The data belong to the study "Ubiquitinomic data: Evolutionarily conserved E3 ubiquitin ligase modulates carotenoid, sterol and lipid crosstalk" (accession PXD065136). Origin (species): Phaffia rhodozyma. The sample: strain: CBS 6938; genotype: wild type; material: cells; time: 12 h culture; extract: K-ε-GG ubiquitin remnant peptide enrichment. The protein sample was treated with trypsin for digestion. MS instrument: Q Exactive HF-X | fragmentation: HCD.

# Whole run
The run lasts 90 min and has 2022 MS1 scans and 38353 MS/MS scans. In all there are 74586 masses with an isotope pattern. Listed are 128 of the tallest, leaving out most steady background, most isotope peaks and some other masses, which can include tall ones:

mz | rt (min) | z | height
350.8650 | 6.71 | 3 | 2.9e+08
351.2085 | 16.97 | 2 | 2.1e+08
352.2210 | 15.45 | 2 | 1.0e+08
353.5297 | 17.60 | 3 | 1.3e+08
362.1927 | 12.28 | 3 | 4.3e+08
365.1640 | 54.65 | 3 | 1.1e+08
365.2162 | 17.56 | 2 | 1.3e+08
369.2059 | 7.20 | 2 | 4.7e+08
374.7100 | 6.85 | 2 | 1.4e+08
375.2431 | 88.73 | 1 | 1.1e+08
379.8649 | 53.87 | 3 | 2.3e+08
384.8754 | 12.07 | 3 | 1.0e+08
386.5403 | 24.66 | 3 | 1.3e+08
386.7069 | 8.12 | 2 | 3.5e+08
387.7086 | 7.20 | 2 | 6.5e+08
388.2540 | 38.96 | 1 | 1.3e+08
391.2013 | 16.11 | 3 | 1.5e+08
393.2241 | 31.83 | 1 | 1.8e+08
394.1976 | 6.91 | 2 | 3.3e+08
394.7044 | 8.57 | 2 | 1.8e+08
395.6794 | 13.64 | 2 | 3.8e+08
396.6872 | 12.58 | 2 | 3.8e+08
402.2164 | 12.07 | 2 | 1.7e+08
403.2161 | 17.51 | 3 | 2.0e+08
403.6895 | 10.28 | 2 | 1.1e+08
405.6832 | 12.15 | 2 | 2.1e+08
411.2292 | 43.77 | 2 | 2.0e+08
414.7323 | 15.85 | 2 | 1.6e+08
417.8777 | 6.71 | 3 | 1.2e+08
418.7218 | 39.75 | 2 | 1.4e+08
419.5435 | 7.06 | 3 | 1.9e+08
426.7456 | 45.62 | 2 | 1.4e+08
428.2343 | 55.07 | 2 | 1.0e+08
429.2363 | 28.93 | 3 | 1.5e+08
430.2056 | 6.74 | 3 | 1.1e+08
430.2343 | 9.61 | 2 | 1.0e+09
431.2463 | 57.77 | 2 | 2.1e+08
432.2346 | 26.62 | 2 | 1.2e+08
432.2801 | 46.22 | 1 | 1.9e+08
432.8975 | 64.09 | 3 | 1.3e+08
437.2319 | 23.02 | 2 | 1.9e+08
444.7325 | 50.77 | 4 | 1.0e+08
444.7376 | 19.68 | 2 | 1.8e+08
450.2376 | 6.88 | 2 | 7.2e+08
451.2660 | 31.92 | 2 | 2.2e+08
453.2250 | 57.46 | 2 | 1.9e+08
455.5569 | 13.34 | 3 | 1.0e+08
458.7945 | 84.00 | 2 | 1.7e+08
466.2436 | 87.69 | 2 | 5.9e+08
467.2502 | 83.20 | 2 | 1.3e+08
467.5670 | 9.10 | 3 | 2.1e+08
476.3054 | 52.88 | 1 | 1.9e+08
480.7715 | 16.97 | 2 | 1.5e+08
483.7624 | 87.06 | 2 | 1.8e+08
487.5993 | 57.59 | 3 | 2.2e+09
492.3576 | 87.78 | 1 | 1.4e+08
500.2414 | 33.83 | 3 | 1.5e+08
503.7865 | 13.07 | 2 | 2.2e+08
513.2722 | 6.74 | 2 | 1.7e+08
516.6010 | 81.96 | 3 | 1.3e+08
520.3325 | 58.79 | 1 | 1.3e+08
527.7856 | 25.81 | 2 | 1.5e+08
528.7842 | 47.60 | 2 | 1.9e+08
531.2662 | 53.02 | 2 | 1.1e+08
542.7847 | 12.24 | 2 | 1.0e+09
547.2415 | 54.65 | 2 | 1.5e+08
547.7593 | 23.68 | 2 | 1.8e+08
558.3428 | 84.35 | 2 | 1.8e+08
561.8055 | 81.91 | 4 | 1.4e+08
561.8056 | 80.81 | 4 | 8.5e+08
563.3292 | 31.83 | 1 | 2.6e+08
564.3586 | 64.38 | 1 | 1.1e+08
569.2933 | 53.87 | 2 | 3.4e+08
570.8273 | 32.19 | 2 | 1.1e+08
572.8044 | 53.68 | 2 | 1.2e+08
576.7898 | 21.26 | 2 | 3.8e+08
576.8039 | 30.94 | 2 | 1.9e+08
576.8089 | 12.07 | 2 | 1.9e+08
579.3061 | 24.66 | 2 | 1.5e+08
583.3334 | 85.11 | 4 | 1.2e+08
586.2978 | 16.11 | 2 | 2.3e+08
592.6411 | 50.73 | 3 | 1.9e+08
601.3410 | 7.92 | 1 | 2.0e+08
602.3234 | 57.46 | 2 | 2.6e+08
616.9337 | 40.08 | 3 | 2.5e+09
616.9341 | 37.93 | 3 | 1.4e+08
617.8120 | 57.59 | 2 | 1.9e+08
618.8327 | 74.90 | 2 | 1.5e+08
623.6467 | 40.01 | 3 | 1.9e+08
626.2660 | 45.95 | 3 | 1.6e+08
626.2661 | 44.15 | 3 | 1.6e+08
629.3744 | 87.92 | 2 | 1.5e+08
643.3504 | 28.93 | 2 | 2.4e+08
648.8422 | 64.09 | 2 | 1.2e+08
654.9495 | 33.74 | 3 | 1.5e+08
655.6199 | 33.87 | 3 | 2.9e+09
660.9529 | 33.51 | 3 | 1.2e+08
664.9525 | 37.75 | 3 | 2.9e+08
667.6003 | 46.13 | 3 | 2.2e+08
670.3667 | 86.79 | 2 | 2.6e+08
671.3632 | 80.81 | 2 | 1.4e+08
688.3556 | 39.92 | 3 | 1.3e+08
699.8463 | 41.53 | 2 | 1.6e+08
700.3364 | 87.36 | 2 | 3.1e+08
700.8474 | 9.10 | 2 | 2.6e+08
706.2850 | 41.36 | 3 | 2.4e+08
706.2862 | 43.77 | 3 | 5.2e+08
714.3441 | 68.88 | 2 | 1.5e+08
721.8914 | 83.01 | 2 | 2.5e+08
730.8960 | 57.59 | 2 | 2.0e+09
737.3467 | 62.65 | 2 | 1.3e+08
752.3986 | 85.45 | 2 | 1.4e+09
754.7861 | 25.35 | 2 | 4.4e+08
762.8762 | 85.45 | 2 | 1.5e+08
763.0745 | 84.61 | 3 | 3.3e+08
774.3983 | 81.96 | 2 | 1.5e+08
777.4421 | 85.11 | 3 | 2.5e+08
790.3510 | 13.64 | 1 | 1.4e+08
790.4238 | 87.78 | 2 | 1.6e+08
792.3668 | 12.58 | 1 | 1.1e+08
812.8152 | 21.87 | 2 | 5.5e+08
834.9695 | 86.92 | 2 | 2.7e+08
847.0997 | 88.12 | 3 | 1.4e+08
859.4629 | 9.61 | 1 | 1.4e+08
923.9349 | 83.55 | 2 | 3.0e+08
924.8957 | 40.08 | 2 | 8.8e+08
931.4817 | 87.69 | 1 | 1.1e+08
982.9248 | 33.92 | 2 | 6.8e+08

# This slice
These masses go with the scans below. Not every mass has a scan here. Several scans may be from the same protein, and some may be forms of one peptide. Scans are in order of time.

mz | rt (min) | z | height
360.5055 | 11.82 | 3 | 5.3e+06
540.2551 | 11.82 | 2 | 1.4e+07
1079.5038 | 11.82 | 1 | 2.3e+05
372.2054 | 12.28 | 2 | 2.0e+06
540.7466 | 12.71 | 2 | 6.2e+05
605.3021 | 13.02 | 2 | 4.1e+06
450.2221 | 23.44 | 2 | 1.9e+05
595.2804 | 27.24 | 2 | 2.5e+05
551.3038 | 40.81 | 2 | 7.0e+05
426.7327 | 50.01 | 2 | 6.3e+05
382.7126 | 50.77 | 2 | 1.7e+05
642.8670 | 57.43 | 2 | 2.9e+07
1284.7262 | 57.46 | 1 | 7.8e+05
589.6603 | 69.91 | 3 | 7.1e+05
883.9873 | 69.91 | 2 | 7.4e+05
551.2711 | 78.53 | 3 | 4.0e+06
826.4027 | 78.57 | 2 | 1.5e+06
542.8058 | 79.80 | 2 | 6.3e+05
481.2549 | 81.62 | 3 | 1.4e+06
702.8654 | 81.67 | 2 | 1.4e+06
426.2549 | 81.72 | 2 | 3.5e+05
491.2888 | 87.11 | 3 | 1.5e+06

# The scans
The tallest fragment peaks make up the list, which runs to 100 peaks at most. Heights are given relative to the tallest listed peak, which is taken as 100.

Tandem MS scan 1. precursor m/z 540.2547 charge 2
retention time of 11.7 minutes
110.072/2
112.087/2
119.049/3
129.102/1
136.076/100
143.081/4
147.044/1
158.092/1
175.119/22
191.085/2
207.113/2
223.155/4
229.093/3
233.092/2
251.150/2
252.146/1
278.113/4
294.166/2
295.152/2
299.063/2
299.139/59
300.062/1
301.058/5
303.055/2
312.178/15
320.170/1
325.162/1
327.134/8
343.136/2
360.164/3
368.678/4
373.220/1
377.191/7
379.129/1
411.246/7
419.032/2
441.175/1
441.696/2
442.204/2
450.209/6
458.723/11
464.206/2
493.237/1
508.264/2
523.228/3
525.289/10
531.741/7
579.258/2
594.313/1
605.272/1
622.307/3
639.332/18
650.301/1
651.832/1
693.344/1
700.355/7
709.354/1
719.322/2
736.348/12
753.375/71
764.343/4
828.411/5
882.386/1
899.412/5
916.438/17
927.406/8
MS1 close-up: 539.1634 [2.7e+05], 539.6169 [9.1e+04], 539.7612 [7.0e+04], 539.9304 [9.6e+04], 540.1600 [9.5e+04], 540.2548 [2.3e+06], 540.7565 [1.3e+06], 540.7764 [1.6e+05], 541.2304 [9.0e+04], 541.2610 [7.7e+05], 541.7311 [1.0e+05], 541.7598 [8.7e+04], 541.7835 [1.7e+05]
Matched peaks:
175.119 → y1
312.178 → y2
411.246 → y3
525.289 → y4
639.332 → y5
320.170 → y5++
753.375 → y6
377.191 → y6++
916.438 → y7
458.723 → y7++
327.134 → b2
441.175 → b3
158.092 → y1-NH3
294.166 → y2-H2O
295.152 → y2-NH3
508.264 → y4-NH3
622.307 → y5-NH3
736.348 → y6-NH3
368.678 → y6-NH3++
899.412 → y7-NH3
450.209 → y7-NH3++
299.139 → a2
531.741 → parent-NH3++
229.093 → int(NN)
278.113 → int(YN)
343.136 → int(NNN)
442.204 → int(NNNV)
110.072 → H immonium
112.087 → R-NH3 immonium
136.076 → Y immonium
Candidate sequences:
1) YYNNNVHR (prob. 99%)
From: Spermidine synthase (A0A0F7SNB1, Phaffia rhodozyma)

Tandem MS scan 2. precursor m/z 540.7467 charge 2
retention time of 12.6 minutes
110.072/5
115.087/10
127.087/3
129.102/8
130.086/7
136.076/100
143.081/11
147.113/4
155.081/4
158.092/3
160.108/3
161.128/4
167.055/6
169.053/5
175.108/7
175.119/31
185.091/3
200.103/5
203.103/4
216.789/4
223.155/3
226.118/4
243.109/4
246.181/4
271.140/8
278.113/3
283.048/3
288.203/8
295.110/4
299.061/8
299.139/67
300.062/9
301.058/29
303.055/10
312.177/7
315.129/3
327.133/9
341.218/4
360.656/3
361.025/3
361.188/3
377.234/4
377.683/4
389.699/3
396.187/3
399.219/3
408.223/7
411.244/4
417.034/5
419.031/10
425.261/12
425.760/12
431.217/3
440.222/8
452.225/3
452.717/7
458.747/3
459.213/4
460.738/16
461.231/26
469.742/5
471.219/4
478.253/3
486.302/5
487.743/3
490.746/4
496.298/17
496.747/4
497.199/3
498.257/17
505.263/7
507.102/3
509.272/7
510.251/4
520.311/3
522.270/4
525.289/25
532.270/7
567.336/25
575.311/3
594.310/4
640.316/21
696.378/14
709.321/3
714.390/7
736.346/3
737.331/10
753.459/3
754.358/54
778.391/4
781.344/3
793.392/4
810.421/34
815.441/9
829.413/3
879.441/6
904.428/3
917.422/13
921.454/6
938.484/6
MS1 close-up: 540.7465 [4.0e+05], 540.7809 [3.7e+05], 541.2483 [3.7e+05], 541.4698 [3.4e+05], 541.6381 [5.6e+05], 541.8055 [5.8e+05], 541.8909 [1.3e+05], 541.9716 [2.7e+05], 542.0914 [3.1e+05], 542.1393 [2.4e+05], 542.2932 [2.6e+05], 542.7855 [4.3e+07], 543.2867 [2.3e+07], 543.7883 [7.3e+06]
Compared with scan 1, the neutral mass is about 0.98 Da heavier. Shared peaks include that scan's b2, y1, y2, y3 and y4. Shifted by that mass, divided by the ion's charge: scan 1's y5 to 640.316, y6 to 754.358, y6++ to 377.683, y7 to 917.422, y7++ to 459.213.
Matched peaks:
175.119 → y1
312.177 → y2
411.244 → y3
525.289 → y4
640.316 → y5
754.358 → y6
377.683 → y6++
917.422 → y7
459.213 → y7++
327.133 → b2
158.092 → y1-NH3
737.331 → y6-NH3
299.139 → a2
110.072 → H immonium
136.076 → Y immonium
Candidate sequences:
1) YYNN(deam)NVHR (prob. 95%)
From: Spermidine synthase (A0A0F7SNB1, Phaffia rhodozyma)

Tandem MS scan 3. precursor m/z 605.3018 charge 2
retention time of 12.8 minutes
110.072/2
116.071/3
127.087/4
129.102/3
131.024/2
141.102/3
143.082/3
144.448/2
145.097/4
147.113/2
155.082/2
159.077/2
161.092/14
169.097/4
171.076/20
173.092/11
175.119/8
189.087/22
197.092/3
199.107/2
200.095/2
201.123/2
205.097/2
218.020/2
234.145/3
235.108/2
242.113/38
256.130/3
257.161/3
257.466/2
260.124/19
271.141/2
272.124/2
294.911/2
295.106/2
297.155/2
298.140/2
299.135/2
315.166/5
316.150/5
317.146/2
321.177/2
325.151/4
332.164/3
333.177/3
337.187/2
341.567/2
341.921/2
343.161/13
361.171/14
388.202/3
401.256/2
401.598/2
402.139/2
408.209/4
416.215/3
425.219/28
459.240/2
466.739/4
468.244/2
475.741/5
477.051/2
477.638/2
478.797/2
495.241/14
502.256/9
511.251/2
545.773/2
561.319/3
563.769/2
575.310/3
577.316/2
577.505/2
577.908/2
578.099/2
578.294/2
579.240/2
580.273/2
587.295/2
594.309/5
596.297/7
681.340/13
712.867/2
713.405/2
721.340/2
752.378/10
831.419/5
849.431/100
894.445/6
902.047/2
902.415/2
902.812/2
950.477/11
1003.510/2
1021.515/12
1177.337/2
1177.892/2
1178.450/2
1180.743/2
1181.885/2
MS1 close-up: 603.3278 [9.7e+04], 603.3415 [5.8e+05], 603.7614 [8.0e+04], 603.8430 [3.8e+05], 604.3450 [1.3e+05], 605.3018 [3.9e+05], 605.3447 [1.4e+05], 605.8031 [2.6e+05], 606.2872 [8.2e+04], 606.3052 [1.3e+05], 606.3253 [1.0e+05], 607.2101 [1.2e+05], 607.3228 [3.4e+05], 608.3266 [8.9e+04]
Matched peaks:
147.113 → y1
234.145 → y2
321.177 → y3
408.209 → y4
495.241 → y5
594.309 → y6
681.340 → y7
752.378 → y8
849.431 → y9
425.219 → y9++
950.477 → y10
475.741 → y10++
1021.515 → y11
189.087 → b2
260.124 → b3
361.171 → b4
129.102 → y1-H2O
831.419 → y9-H2O
416.215 → y9-H2O++
466.739 → y10-H2O++
1003.510 → y11-H2O
502.256 → y11-H2O++
545.773 → y12-H2O++
171.076 → b2-H2O
242.113 → b3-H2O
343.161 → b4-H2O
161.092 → a2
333.177 → a4
596.297 → parent-H2O++
141.102 → int(PA-CO)
145.097 → int(AT-CO)
155.082 → int(AT-H2O)
159.077 → int(SA)
169.097 → int(PA)
173.092 → int(AT)
199.107 → int(TP)
256.130 → int(PAS)
Candidate sequences:
1) TSATPASVSSSSK (prob. 99%)
From: GTPase (A0A0F7SUR3, Phaffia rhodozyma)

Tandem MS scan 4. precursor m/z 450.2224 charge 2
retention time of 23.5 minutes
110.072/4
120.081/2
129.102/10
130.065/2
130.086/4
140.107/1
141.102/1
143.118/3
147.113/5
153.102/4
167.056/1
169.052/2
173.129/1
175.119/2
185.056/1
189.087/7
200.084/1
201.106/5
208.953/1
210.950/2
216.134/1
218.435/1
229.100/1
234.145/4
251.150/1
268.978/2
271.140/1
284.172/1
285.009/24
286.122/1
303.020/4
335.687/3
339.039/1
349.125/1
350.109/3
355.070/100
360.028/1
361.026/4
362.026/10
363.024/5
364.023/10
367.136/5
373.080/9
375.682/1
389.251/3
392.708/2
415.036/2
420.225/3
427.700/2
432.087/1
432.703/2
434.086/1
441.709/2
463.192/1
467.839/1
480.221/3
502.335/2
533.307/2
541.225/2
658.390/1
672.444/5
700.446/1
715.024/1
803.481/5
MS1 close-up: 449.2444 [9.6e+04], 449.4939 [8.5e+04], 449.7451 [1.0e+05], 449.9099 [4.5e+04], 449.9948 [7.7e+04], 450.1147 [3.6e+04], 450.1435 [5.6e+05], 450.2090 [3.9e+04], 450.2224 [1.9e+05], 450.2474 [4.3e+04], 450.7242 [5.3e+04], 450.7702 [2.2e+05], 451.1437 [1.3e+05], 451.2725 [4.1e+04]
Matched peaks:
147.113 → y1
234.145 → y2
420.225 → y3
533.307 → y4
335.687 → y5++
392.708 → y6++
367.136 → b3
480.221 → b4
129.102 → y1-H2O
130.086 → y1-NH3
216.134 → y2-H2O
349.125 → b3-H2O
350.109 → b3-NH3
463.192 → b4-NH3
441.709 → parent-NH3++
110.072 → H immonium
Candidate sequences:
1) DNHIWSK (prob. 90%)
From: Nicotinate-nucleotide pyrophosphorylase [carboxylating] (A0A0F7SI00, Phaffia rhodozyma)

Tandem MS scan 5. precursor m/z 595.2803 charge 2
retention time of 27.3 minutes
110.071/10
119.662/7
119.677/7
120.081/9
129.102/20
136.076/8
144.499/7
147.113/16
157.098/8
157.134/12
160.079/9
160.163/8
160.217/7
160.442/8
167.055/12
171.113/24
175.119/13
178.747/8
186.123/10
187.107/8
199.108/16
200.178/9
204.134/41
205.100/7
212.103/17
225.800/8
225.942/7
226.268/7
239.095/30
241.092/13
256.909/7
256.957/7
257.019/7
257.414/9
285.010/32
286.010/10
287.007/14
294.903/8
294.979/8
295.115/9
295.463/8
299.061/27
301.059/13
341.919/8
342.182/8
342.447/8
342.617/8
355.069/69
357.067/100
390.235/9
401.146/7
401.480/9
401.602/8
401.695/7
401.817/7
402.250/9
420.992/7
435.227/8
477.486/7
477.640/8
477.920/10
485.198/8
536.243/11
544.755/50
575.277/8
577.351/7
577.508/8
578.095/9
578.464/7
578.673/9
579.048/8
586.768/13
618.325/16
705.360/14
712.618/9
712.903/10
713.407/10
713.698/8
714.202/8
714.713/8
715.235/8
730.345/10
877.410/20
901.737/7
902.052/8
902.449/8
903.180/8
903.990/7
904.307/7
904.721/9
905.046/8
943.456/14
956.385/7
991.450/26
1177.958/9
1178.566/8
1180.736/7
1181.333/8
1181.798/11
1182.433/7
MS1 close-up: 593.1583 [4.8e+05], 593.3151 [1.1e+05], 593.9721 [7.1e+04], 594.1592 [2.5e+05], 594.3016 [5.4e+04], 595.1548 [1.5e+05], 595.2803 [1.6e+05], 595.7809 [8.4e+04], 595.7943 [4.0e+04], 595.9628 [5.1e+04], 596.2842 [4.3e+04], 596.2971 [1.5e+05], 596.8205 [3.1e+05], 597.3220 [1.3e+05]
Matched peaks:
147.113 → y1
204.134 → y2
390.235 → y4
618.325 → y6
705.360 → y7
877.410 → y9
991.450 → y10
544.755 → y11++
199.108 → b2
485.198 → b5
129.102 → y1-H2O
186.123 → y2-H2O
187.107 → y2-NH3
401.695 → y8-H2O++
536.243 → y11-NH3++
171.113 → a2
586.768 → parent-NH3++
Candidate sequences:
1) TPNGDSPMSVGK (prob. 99%)
From: GTPase (A0A0F7SUR3, Phaffia rhodozyma)

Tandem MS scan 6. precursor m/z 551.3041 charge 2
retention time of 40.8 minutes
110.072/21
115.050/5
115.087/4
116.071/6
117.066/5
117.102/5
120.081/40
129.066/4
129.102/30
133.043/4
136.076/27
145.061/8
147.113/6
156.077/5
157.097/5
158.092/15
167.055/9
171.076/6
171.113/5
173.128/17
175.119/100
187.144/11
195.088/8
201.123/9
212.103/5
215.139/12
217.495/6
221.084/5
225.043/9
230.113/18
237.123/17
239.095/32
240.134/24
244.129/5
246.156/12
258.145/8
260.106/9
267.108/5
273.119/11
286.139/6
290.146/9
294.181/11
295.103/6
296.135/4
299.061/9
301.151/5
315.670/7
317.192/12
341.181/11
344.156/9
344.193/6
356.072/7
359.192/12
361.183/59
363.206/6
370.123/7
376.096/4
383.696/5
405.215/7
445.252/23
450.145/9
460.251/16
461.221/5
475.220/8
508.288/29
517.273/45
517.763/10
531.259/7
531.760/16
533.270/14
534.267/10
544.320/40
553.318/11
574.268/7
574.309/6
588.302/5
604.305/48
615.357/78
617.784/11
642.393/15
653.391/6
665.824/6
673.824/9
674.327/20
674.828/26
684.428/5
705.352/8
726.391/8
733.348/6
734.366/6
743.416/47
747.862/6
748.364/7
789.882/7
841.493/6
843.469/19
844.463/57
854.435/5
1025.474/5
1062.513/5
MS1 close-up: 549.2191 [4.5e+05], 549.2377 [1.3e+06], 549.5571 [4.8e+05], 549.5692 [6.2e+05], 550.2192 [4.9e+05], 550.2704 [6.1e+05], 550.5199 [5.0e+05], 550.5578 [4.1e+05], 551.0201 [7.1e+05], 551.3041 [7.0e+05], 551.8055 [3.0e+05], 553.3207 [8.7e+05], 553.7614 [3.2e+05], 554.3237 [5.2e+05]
Matched peaks:
175.119 → y1
246.156 → y2
317.192 → y3
445.252 → y4
544.320 → y5
615.357 → y6
743.416 → y7
844.463 → y8
145.061 → b2
258.145 → b3
359.192 → b4
158.092 → y1-NH3
726.391 → y7-NH3
240.134 → b3-H2O
341.181 → b4-H2O
117.066 → a2
301.151 → int(TQA)
Candidate sequences:
1) GSITQAVQAAR (prob. 99%)
From: Nicotinate-nucleotide pyrophosphorylase [carboxylating] (A0A0F7SI00, Phaffia rhodozyma)

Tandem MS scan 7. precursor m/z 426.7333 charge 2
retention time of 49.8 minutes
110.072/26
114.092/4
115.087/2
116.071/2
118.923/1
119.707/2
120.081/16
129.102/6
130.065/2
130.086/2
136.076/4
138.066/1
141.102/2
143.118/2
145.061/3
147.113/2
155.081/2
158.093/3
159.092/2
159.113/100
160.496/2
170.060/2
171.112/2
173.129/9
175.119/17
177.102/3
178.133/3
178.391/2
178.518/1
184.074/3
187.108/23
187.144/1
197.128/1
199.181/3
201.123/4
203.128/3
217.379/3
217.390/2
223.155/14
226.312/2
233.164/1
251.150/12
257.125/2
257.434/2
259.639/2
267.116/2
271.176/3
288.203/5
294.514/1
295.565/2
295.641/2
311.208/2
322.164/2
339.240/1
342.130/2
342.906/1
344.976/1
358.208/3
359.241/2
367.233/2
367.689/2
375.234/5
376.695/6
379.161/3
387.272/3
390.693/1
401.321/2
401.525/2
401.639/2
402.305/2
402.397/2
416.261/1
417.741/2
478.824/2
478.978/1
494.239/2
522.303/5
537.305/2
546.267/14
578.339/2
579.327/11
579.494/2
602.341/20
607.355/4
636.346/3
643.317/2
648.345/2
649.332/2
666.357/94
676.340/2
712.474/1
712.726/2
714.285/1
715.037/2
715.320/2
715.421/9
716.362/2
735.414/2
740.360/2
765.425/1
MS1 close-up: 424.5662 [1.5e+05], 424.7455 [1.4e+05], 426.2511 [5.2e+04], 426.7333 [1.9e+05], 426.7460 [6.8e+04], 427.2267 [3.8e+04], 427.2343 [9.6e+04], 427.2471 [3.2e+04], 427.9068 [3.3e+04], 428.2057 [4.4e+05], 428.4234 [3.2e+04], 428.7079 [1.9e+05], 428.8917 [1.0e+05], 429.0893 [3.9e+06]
Matched peaks:
175.119 → y1
288.203 → y2
375.234 → y3
522.303 → y4
579.327 → y5
666.357 → y6
765.425 → y7
187.108 → b2
158.093 → y1-NH3
271.176 → y2-NH3
358.208 → y3-NH3
648.345 → y6-H2O
649.332 → y6-NH3
159.113 → a2
145.061 → int(SG)
173.129 → int(SL-CO)
201.123 → int(SL)
379.161 → int(SGFS)
120.081 → F immonium
Candidate sequences:
1) SVSGFSLR (prob. 99%)
From: Nicotinate-nucleotide pyrophosphorylase [carboxylating] (A0A0F7SI00, Phaffia rhodozyma)

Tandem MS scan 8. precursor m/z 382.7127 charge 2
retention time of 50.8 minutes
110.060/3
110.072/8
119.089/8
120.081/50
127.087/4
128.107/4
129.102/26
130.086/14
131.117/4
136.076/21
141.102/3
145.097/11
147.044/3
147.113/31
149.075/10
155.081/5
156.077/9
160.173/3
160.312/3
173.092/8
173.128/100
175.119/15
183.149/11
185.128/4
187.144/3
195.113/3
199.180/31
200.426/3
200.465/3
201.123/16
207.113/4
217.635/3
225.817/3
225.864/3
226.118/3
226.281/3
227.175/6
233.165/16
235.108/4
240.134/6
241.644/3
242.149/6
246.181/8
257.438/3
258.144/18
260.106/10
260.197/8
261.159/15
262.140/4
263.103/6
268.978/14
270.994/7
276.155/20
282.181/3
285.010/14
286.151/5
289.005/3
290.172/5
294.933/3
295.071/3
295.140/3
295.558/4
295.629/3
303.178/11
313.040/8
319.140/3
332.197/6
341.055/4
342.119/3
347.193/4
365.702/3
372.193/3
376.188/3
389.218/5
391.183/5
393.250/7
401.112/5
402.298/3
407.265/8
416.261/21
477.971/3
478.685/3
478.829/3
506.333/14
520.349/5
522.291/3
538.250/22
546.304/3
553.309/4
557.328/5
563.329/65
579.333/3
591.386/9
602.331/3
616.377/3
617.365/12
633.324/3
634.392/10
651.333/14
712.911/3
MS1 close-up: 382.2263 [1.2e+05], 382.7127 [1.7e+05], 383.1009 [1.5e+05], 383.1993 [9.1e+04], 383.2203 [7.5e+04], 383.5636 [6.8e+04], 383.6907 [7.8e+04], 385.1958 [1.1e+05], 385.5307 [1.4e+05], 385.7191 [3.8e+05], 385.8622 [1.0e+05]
Matched peaks: no assignments
Candidate sequences: not identified

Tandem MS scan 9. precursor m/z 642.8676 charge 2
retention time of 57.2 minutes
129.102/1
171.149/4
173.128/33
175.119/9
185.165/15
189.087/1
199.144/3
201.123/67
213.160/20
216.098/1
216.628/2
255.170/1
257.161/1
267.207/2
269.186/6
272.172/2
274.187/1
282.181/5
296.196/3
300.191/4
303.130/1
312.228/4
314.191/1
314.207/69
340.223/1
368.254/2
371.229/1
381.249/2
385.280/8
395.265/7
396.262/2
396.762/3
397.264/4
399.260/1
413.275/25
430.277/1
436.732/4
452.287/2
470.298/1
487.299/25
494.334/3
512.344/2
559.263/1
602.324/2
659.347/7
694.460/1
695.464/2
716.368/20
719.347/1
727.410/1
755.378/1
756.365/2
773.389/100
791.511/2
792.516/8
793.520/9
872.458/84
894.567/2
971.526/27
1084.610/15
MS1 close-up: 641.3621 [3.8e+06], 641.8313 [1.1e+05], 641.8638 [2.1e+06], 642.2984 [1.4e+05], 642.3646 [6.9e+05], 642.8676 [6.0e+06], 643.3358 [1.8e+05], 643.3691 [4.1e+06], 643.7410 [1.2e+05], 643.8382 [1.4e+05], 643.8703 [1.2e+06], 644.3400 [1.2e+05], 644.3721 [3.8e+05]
Matched peaks:
175.119 → y1
274.187 → y2
430.277 → y4
487.299 → y5
602.324 → y6
659.347 → y7
716.368 → y8
773.389 → y9
872.458 → y10
436.732 → y10++
971.526 → y11
1084.610 → y12
201.123 → b2
314.207 → b3
413.275 → b4
512.344 → b5
257.161 → y2-NH3
755.378 → y9-H2O
756.365 → y9-NH3
296.196 → b3-H2O
395.265 → b4-H2O
494.334 → b5-H2O
173.128 → a2
385.280 → a4
171.149 → int(VV-CO)
185.165 → int(VL-CO)
199.144 → int(VV)
213.160 → int(VL)
312.228 → int(VLV)
Candidate sequences:
1) TVLVVGGGDGGVVR (prob. 99%)
From: Spermidine synthase (A0A0F7SNB1, Phaffia rhodozyma)

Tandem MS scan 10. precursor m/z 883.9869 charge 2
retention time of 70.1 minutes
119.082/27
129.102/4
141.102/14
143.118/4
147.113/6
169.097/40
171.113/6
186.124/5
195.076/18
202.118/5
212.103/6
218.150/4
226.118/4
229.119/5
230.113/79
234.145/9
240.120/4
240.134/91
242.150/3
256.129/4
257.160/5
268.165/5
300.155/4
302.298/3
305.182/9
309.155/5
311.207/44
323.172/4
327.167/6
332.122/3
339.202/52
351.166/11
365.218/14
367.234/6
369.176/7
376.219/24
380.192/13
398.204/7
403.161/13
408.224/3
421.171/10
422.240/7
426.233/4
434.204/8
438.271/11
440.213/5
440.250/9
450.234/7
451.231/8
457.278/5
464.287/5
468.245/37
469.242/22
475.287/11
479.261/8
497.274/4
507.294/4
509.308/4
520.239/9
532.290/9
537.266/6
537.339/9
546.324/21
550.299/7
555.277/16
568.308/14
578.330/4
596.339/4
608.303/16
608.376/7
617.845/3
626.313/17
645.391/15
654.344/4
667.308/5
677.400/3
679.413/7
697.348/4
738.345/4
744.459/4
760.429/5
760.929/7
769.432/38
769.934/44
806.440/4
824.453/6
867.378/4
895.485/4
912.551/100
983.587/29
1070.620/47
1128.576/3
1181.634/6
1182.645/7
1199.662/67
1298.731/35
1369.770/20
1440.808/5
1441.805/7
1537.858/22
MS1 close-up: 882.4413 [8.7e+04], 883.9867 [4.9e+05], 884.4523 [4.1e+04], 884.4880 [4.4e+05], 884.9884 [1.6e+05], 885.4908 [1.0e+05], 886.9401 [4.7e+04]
Matched peaks:
147.113 → y1
234.145 → y2
305.182 → y3
376.219 → y4
475.287 → y5
546.324 → y6
645.391 → y7
744.459 → y8
912.551 → y10
983.587 → y11
1070.620 → y12
1199.662 → y13
1298.731 → y14
1369.770 → y15
1440.808 → y16
1537.858 → y17
769.432 → y17++
230.113 → b2
327.167 → b3
398.204 → b4
469.242 → b5
568.308 → b6
697.348 → b7
129.102 → y1-H2O
457.278 → y5-H2O
1182.645 → y13-NH3
760.429 → y17-H2O++
824.453 → y18-H2O++
212.103 → b2-H2O
309.155 → b3-H2O
380.192 → b4-H2O
451.231 → b5-H2O
550.299 → b6-H2O
202.118 → a2
141.102 → int(PA-CO)
143.118 → int(AV-CO)
169.097 → int(PA)
171.113 → int(AV)
226.118 → int(QP)
229.119 → int(VE)
240.134 → int(PAA)
242.150 → int(AAV)
256.129 → int(SAP)
268.165 → int(PAV)
300.155 → int(AVE)
339.202 → int(PAAV)
367.234 → int(PAVV)
438.271 → int(PAVVA)
468.245 → int(PAAVE)
537.339 → int(PAVVAV)
555.277 → int(PAAVES)
760.929 → y17-H2O++ iso1
769.934 → y17++ iso1
1441.805 → y16 iso1
Candidate sequences:
1) TQPAAVESAPAVVAVAASK (prob. 99%)
From: GTPase (A0A0F7SUR3, Phaffia rhodozyma)

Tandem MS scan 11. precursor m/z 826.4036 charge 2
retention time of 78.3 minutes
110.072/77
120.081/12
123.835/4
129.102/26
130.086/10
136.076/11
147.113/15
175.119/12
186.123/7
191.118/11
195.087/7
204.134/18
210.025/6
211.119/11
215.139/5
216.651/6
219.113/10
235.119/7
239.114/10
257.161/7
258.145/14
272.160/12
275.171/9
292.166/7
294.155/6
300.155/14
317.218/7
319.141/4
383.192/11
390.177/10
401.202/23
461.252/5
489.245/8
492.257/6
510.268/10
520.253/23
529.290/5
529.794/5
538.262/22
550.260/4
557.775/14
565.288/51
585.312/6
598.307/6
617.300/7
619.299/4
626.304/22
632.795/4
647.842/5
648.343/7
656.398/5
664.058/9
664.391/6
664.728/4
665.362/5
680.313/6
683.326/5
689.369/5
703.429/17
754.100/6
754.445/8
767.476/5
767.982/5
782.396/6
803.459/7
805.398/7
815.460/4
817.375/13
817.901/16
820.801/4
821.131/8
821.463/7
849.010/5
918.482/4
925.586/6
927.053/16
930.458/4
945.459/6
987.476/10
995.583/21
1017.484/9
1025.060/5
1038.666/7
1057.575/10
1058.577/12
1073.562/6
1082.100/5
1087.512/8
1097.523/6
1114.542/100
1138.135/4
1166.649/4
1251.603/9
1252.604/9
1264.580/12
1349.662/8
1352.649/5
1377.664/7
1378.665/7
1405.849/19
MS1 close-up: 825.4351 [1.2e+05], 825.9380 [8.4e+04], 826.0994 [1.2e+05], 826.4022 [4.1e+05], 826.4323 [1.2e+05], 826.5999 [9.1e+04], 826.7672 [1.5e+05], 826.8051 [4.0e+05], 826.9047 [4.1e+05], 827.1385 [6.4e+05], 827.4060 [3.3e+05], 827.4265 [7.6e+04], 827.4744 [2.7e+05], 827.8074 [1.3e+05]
Matched peaks:
175.119 → y1
565.288 → y4
680.313 → y5
817.375 → y6
930.458 → y7
1017.484 → y8
1114.542 → y9
557.775 → y9++
1251.603 → y10
626.304 → y10++
1352.649 → y11
300.155 → b3
401.202 → b4
538.262 → b5
1087.512 → b10
1097.523 → y9-NH3
383.192 → b4-H2O
520.253 → b5-H2O
617.300 → b6-H2O
272.160 → a3
510.268 → a5
211.119 → int(TH-CO)
215.139 → int(LT)
235.119 → int(HP)
239.114 → int(TH)
550.260 → int(PSIHD)
110.072 → H immonium
120.081 → F immonium
1252.604 → y10 iso1
Candidate sequences:
1) (ac)-SGLTHPSIHDGWFR (prob. 99%)
From: Spermidine synthase (A0A0F7SNB1, Phaffia rhodozyma)

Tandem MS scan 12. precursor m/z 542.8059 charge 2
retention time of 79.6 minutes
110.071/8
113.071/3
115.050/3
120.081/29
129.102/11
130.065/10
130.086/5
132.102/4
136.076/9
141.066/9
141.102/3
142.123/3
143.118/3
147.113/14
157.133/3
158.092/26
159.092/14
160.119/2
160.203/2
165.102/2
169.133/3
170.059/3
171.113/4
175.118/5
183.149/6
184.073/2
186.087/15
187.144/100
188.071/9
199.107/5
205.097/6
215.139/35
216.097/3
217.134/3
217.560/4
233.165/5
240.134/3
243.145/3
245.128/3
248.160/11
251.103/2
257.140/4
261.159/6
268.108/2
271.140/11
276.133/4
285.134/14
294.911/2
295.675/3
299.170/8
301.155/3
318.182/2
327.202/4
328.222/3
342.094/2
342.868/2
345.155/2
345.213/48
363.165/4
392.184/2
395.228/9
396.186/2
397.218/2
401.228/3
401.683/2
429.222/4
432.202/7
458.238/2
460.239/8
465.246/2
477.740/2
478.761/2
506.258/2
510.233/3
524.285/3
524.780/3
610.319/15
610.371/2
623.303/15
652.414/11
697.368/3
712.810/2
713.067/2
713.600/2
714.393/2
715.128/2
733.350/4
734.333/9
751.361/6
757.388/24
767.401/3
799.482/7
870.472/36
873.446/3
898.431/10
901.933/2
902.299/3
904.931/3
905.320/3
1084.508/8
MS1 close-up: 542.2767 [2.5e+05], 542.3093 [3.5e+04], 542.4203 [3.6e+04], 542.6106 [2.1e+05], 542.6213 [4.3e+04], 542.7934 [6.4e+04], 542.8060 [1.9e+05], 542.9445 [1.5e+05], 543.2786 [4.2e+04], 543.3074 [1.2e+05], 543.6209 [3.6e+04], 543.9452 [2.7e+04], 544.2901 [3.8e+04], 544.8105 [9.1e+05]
Matched peaks:
147.113 → y1
248.160 → y2
395.228 → y3
610.319 → y5
757.388 → y6
870.472 → y7
215.139 → b2
328.222 → b3
129.102 → y1-H2O
130.086 → y1-NH3
506.258 → y4-NH3
187.144 → a2
345.155 → int(FSQ-H2O)
363.165 → int(FSQ)
510.233 → int(FSQF)
120.081 → F immonium
Candidate sequences:
1) TIIFSQFTK (prob. 99%)
From: Snf2 family dna-dependent atpase (A0A0F7SSE8, Phaffia rhodozyma)

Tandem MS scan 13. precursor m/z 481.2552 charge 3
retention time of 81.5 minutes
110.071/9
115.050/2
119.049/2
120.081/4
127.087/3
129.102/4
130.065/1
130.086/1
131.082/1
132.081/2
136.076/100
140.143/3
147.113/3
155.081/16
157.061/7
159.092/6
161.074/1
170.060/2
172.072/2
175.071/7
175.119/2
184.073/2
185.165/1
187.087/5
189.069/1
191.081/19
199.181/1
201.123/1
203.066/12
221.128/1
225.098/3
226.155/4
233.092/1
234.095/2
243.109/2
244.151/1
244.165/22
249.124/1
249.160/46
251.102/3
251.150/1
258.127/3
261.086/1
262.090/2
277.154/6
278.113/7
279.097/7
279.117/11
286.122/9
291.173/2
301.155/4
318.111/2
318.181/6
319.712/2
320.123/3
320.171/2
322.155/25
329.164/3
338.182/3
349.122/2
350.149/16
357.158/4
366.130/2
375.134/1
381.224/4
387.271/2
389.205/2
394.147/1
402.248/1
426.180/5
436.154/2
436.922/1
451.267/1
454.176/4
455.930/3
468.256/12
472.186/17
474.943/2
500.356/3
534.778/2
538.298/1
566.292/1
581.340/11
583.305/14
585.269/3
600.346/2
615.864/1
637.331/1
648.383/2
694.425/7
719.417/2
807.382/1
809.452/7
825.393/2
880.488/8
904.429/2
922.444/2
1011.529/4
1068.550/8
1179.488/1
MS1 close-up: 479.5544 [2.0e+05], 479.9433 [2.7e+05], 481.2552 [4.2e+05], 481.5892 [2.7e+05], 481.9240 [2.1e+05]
Matched peaks:
147.113 → y1
244.165 → y2
381.224 → y3
468.256 → y4
581.340 → y5
291.173 → y5++
694.425 → y6
809.452 → y7
880.488 → y8
1011.529 → y9
1068.550 → y10
534.778 → y10++
583.305 → y11++
389.205 → y11+++
277.154 → b2
129.102 → y1-H2O
130.086 → y1-NH3
226.155 → y2-H2O
249.160 → a2
127.087 → int(PG-CO)
155.081 → int(PG)
161.074 → int(GM-CO)
189.069 → int(GM)
201.123 → int(LS)
225.098 → int(SH)
286.122 → int(PGM)
318.111 → int(MAD)
320.171 → int(LSH-H2O)
338.182 → int(LSH)
357.158 → int(PGMA)
375.134 → int(GMAD)
451.267 → int(ILSH)
472.186 → int(PGMAD)
585.269 → int(PGMADI)
110.071 → H immonium
136.076 → Y immonium
Candidate sequences:
1) YLPGMADILSHPK (prob. 99%)
From: Spermidine synthase (A0A0F7SNB1, Phaffia rhodozyma)

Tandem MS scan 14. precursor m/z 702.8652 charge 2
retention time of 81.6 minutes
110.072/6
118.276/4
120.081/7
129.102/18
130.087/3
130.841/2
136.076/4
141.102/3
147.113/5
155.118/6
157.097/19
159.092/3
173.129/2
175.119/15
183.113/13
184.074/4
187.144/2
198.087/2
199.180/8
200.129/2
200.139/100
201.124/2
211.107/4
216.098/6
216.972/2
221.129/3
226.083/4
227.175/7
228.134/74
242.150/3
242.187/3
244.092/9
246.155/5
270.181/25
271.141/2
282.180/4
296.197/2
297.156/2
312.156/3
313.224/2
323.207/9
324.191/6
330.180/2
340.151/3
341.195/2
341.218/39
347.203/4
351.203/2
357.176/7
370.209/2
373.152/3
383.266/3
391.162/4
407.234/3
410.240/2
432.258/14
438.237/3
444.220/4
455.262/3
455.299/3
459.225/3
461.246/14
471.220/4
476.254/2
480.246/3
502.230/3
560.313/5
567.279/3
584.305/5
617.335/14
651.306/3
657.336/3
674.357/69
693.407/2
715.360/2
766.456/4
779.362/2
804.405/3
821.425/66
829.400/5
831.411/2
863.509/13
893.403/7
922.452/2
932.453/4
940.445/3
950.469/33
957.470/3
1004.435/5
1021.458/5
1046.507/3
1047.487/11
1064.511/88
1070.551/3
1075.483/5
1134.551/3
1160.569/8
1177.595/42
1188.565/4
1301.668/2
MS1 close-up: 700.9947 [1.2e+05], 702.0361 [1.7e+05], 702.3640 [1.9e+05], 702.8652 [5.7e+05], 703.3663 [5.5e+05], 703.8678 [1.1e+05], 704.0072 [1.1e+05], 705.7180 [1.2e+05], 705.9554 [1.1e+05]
Matched peaks:
175.119 → y1
246.155 → y2
347.203 → y3
461.246 → y4
560.313 → y5
617.335 → y6
674.357 → y7
821.425 → y8
950.469 → y9
1064.511 → y10
1177.595 → y11
228.134 → b2
341.218 → b3
455.262 → b4
584.305 → b5
330.180 → y3-NH3
444.220 → y4-NH3
657.336 → y7-NH3
804.405 → y8-NH3
932.453 → y9-H2O
1046.507 → y10-H2O
1047.487 → y10-NH3
1160.569 → y11-NH3
211.107 → b2-NH3
323.207 → b3-H2O
324.191 → b3-NH3
438.237 → b4-NH3
567.279 → b5-NH3
200.139 → a2
313.224 → a3
129.102 → int(GV-CO)
157.097 → int(GV)
198.087 → int(NT-H2O)
199.180 → int(LL-CO)
216.098 → int(NT)
226.083 → int(NE-H2O)
227.175 → int(LL)
244.092 → int(NE)
271.141 → int(GVN)
357.176 → int(LNE)
373.152 → int(NEF-H2O)
391.162 → int(NEF)
120.081 → F immonium
Candidate sequences:
1) NLLNEFGGVNTAR (prob. 99%)
From: Spermidine synthase (A0A0F7SNB1, Phaffia rhodozyma)

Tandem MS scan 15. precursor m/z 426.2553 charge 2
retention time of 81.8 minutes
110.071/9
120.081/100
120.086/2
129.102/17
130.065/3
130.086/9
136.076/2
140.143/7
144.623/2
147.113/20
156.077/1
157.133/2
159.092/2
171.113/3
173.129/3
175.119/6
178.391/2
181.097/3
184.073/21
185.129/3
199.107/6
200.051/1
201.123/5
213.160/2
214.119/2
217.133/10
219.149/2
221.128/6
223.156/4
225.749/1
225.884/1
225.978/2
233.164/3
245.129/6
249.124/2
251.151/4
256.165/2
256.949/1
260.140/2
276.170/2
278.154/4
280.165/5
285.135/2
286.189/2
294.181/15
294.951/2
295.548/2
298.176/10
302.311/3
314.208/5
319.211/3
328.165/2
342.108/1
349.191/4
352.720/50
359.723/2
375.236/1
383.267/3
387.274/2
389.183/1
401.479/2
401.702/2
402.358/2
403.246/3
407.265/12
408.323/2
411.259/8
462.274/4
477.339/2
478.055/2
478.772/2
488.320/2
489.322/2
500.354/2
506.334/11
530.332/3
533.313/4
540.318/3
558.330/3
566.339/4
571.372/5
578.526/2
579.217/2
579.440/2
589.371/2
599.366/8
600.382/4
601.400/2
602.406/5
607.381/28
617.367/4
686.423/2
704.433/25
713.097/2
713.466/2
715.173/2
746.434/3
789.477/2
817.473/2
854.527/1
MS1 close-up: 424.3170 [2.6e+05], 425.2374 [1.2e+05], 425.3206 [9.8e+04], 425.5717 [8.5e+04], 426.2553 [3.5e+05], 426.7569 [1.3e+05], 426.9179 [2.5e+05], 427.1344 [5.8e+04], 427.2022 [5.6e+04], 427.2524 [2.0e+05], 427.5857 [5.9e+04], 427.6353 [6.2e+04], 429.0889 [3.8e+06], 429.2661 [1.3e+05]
Matched peaks:
147.113 → y1
294.181 → y2
407.265 → y3
506.334 → y4
607.381 → y5
704.433 → y6
352.720 → y6++
245.129 → b2
558.330 → b5
129.102 → y1-H2O
130.086 → y1-NH3
276.170 → y2-H2O
488.320 → y4-H2O
589.371 → y5-H2O
686.423 → y6-H2O
328.165 → b3-H2O
540.318 → b5-H2O
217.133 → a2
530.332 → a5
171.113 → int(PT-CO)
173.129 → int(TV-CO)
181.097 → int(PT-H2O)
199.107 → int(PT)
201.123 → int(TV)
213.160 → int(VL)
280.165 → int(PTV-H2O)
298.176 → int(PTV)
314.208 → int(TVL)
411.259 → int(PTVL)
120.081 → F immonium
Candidate sequences:
1) FPTVLFK (prob. 99%)
From: GTPase (A0A0F7SUR3, Phaffia rhodozyma)

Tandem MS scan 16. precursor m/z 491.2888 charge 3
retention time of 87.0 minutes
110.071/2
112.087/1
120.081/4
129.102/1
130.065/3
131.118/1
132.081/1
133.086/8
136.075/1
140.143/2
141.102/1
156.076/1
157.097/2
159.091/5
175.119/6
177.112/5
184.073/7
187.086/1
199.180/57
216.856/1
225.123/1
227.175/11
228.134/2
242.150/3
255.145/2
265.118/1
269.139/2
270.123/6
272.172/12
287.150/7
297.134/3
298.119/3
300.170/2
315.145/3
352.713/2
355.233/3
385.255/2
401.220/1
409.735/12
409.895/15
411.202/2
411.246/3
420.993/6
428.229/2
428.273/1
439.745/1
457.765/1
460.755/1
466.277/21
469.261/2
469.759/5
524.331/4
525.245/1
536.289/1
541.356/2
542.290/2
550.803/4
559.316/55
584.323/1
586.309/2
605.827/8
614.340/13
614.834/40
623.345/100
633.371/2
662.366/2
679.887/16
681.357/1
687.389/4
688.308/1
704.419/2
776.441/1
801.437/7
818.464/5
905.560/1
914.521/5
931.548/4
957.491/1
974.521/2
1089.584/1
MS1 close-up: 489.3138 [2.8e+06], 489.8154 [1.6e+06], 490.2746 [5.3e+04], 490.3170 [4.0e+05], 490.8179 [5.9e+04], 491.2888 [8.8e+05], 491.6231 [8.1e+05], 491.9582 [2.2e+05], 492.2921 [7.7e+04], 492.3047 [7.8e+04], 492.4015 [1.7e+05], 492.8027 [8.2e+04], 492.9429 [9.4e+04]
Matched peaks:
175.119 → y1
272.172 → y2
428.273 → y3
541.356 → y4
704.419 → y5
352.713 → y5++
818.464 → y6
409.735 → y6++
931.548 → y7
466.277 → y7++
559.316 → y8++
623.345 → y9++
679.887 → y10++
227.175 → b2
355.233 → b3
255.145 → y2-NH3
411.246 → y3-NH3
524.331 → y4-NH3
687.389 → y5-NH3
801.437 → y6-NH3
401.220 → y6-NH3++
914.521 → y7-NH3
457.765 → y7-NH3++
550.803 → y8-NH3++
614.834 → y9-NH3++
199.180 → a2
228.134 → int(LN)
242.150 → int(IQ)
287.150 → int(QW-CO)
300.170 → int(WL)
315.145 → int(QW)
428.229 → int(IQW)
112.087 → R-NH3 immonium
136.075 → Y immonium
159.091 → W immonium
Candidate sequences:
1) LIQWLNYLRPR (prob. 99%)
From: GTPase (A0A0F7SUR3, Phaffia rhodozyma)

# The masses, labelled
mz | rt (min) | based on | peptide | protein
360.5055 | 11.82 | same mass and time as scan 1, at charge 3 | YYNNNVHR | Spermidine synthase (A0A0F7SNB1)
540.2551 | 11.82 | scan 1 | YYNNNVHR | Spermidine synthase (A0A0F7SNB1)
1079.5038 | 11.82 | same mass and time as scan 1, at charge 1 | YYNNNVHR | Spermidine synthase (A0A0F7SNB1)
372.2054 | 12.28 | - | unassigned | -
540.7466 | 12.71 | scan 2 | YYNN(deam)NVHR | Spermidine synthase (A0A0F7SNB1)
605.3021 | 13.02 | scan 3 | TSATPASVSSSSK | GTPase (A0A0F7SUR3)
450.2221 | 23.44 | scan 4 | DNHIWSK | Nicotinate-nucleotide pyrophosphorylase [carboxylating] (A0A0F7SI00)
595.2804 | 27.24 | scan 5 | TPNGDSPMSVGK | GTPase (A0A0F7SUR3)
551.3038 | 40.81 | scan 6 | GSITQAVQAAR | Nicotinate-nucleotide pyrophosphorylase [carboxylating] (A0A0F7SI00)
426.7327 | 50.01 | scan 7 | SVSGFSLR | Nicotinate-nucleotide pyrophosphorylase [carboxylating] (A0A0F7SI00)
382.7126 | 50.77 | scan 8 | unassigned | -
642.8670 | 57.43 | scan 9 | TVLVVGGGDGGVVR | Spermidine synthase (A0A0F7SNB1)
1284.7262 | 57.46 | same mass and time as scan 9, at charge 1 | TVLVVGGGDGGVVR | Spermidine synthase (A0A0F7SNB1)
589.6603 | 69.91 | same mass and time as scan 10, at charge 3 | TQPAAVESAPAVVAVAASK | GTPase (A0A0F7SUR3)
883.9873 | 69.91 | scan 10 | TQPAAVESAPAVVAVAASK | GTPase (A0A0F7SUR3)
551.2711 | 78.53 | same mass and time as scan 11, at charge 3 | (ac)-SGLTHPSIHDGWFR | Spermidine synthase (A0A0F7SNB1)
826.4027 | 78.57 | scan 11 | (ac)-SGLTHPSIHDGWFR | Spermidine synthase (A0A0F7SNB1)
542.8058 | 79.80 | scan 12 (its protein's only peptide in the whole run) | TIIFSQFTK | Snf2 family dna-dependent atpase (A0A0F7SSE8) (rests on one peptide)
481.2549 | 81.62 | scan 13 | YLPGMADILSHPK | Spermidine synthase (A0A0F7SNB1)
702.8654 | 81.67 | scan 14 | NLLNEFGGVNTAR | Spermidine synthase (A0A0F7SNB1)
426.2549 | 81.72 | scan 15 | FPTVLFK | GTPase (A0A0F7SUR3)
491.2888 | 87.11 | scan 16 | LIQWLNYLRPR | GTPase (A0A0F7SUR3)

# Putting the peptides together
- Scans 1, 2, 9, 11, 13 and 14: 5 peptides of Spermidine synthase (A0A0F7SNB1, Phaffia rhodozyma). These scans cover residues 2-15, 89-102, 129-141, 264-271 and 289-301 of its 304 residues.
- Scans 3, 5, 10, 15 and 16: 5 peptides of GTPase (A0A0F7SUR3, Phaffia rhodozyma). These scans cover residues 201-218, 644-656, 674-685 and 693-711 of its 809 residues.
- Scans 4, 6 and 7: 3 peptides of Nicotinate-nucleotide pyrophosphorylase [carboxylating] (A0A0F7SI00, Phaffia rhodozyma). These scans cover residues 182-207 of its 327 residues.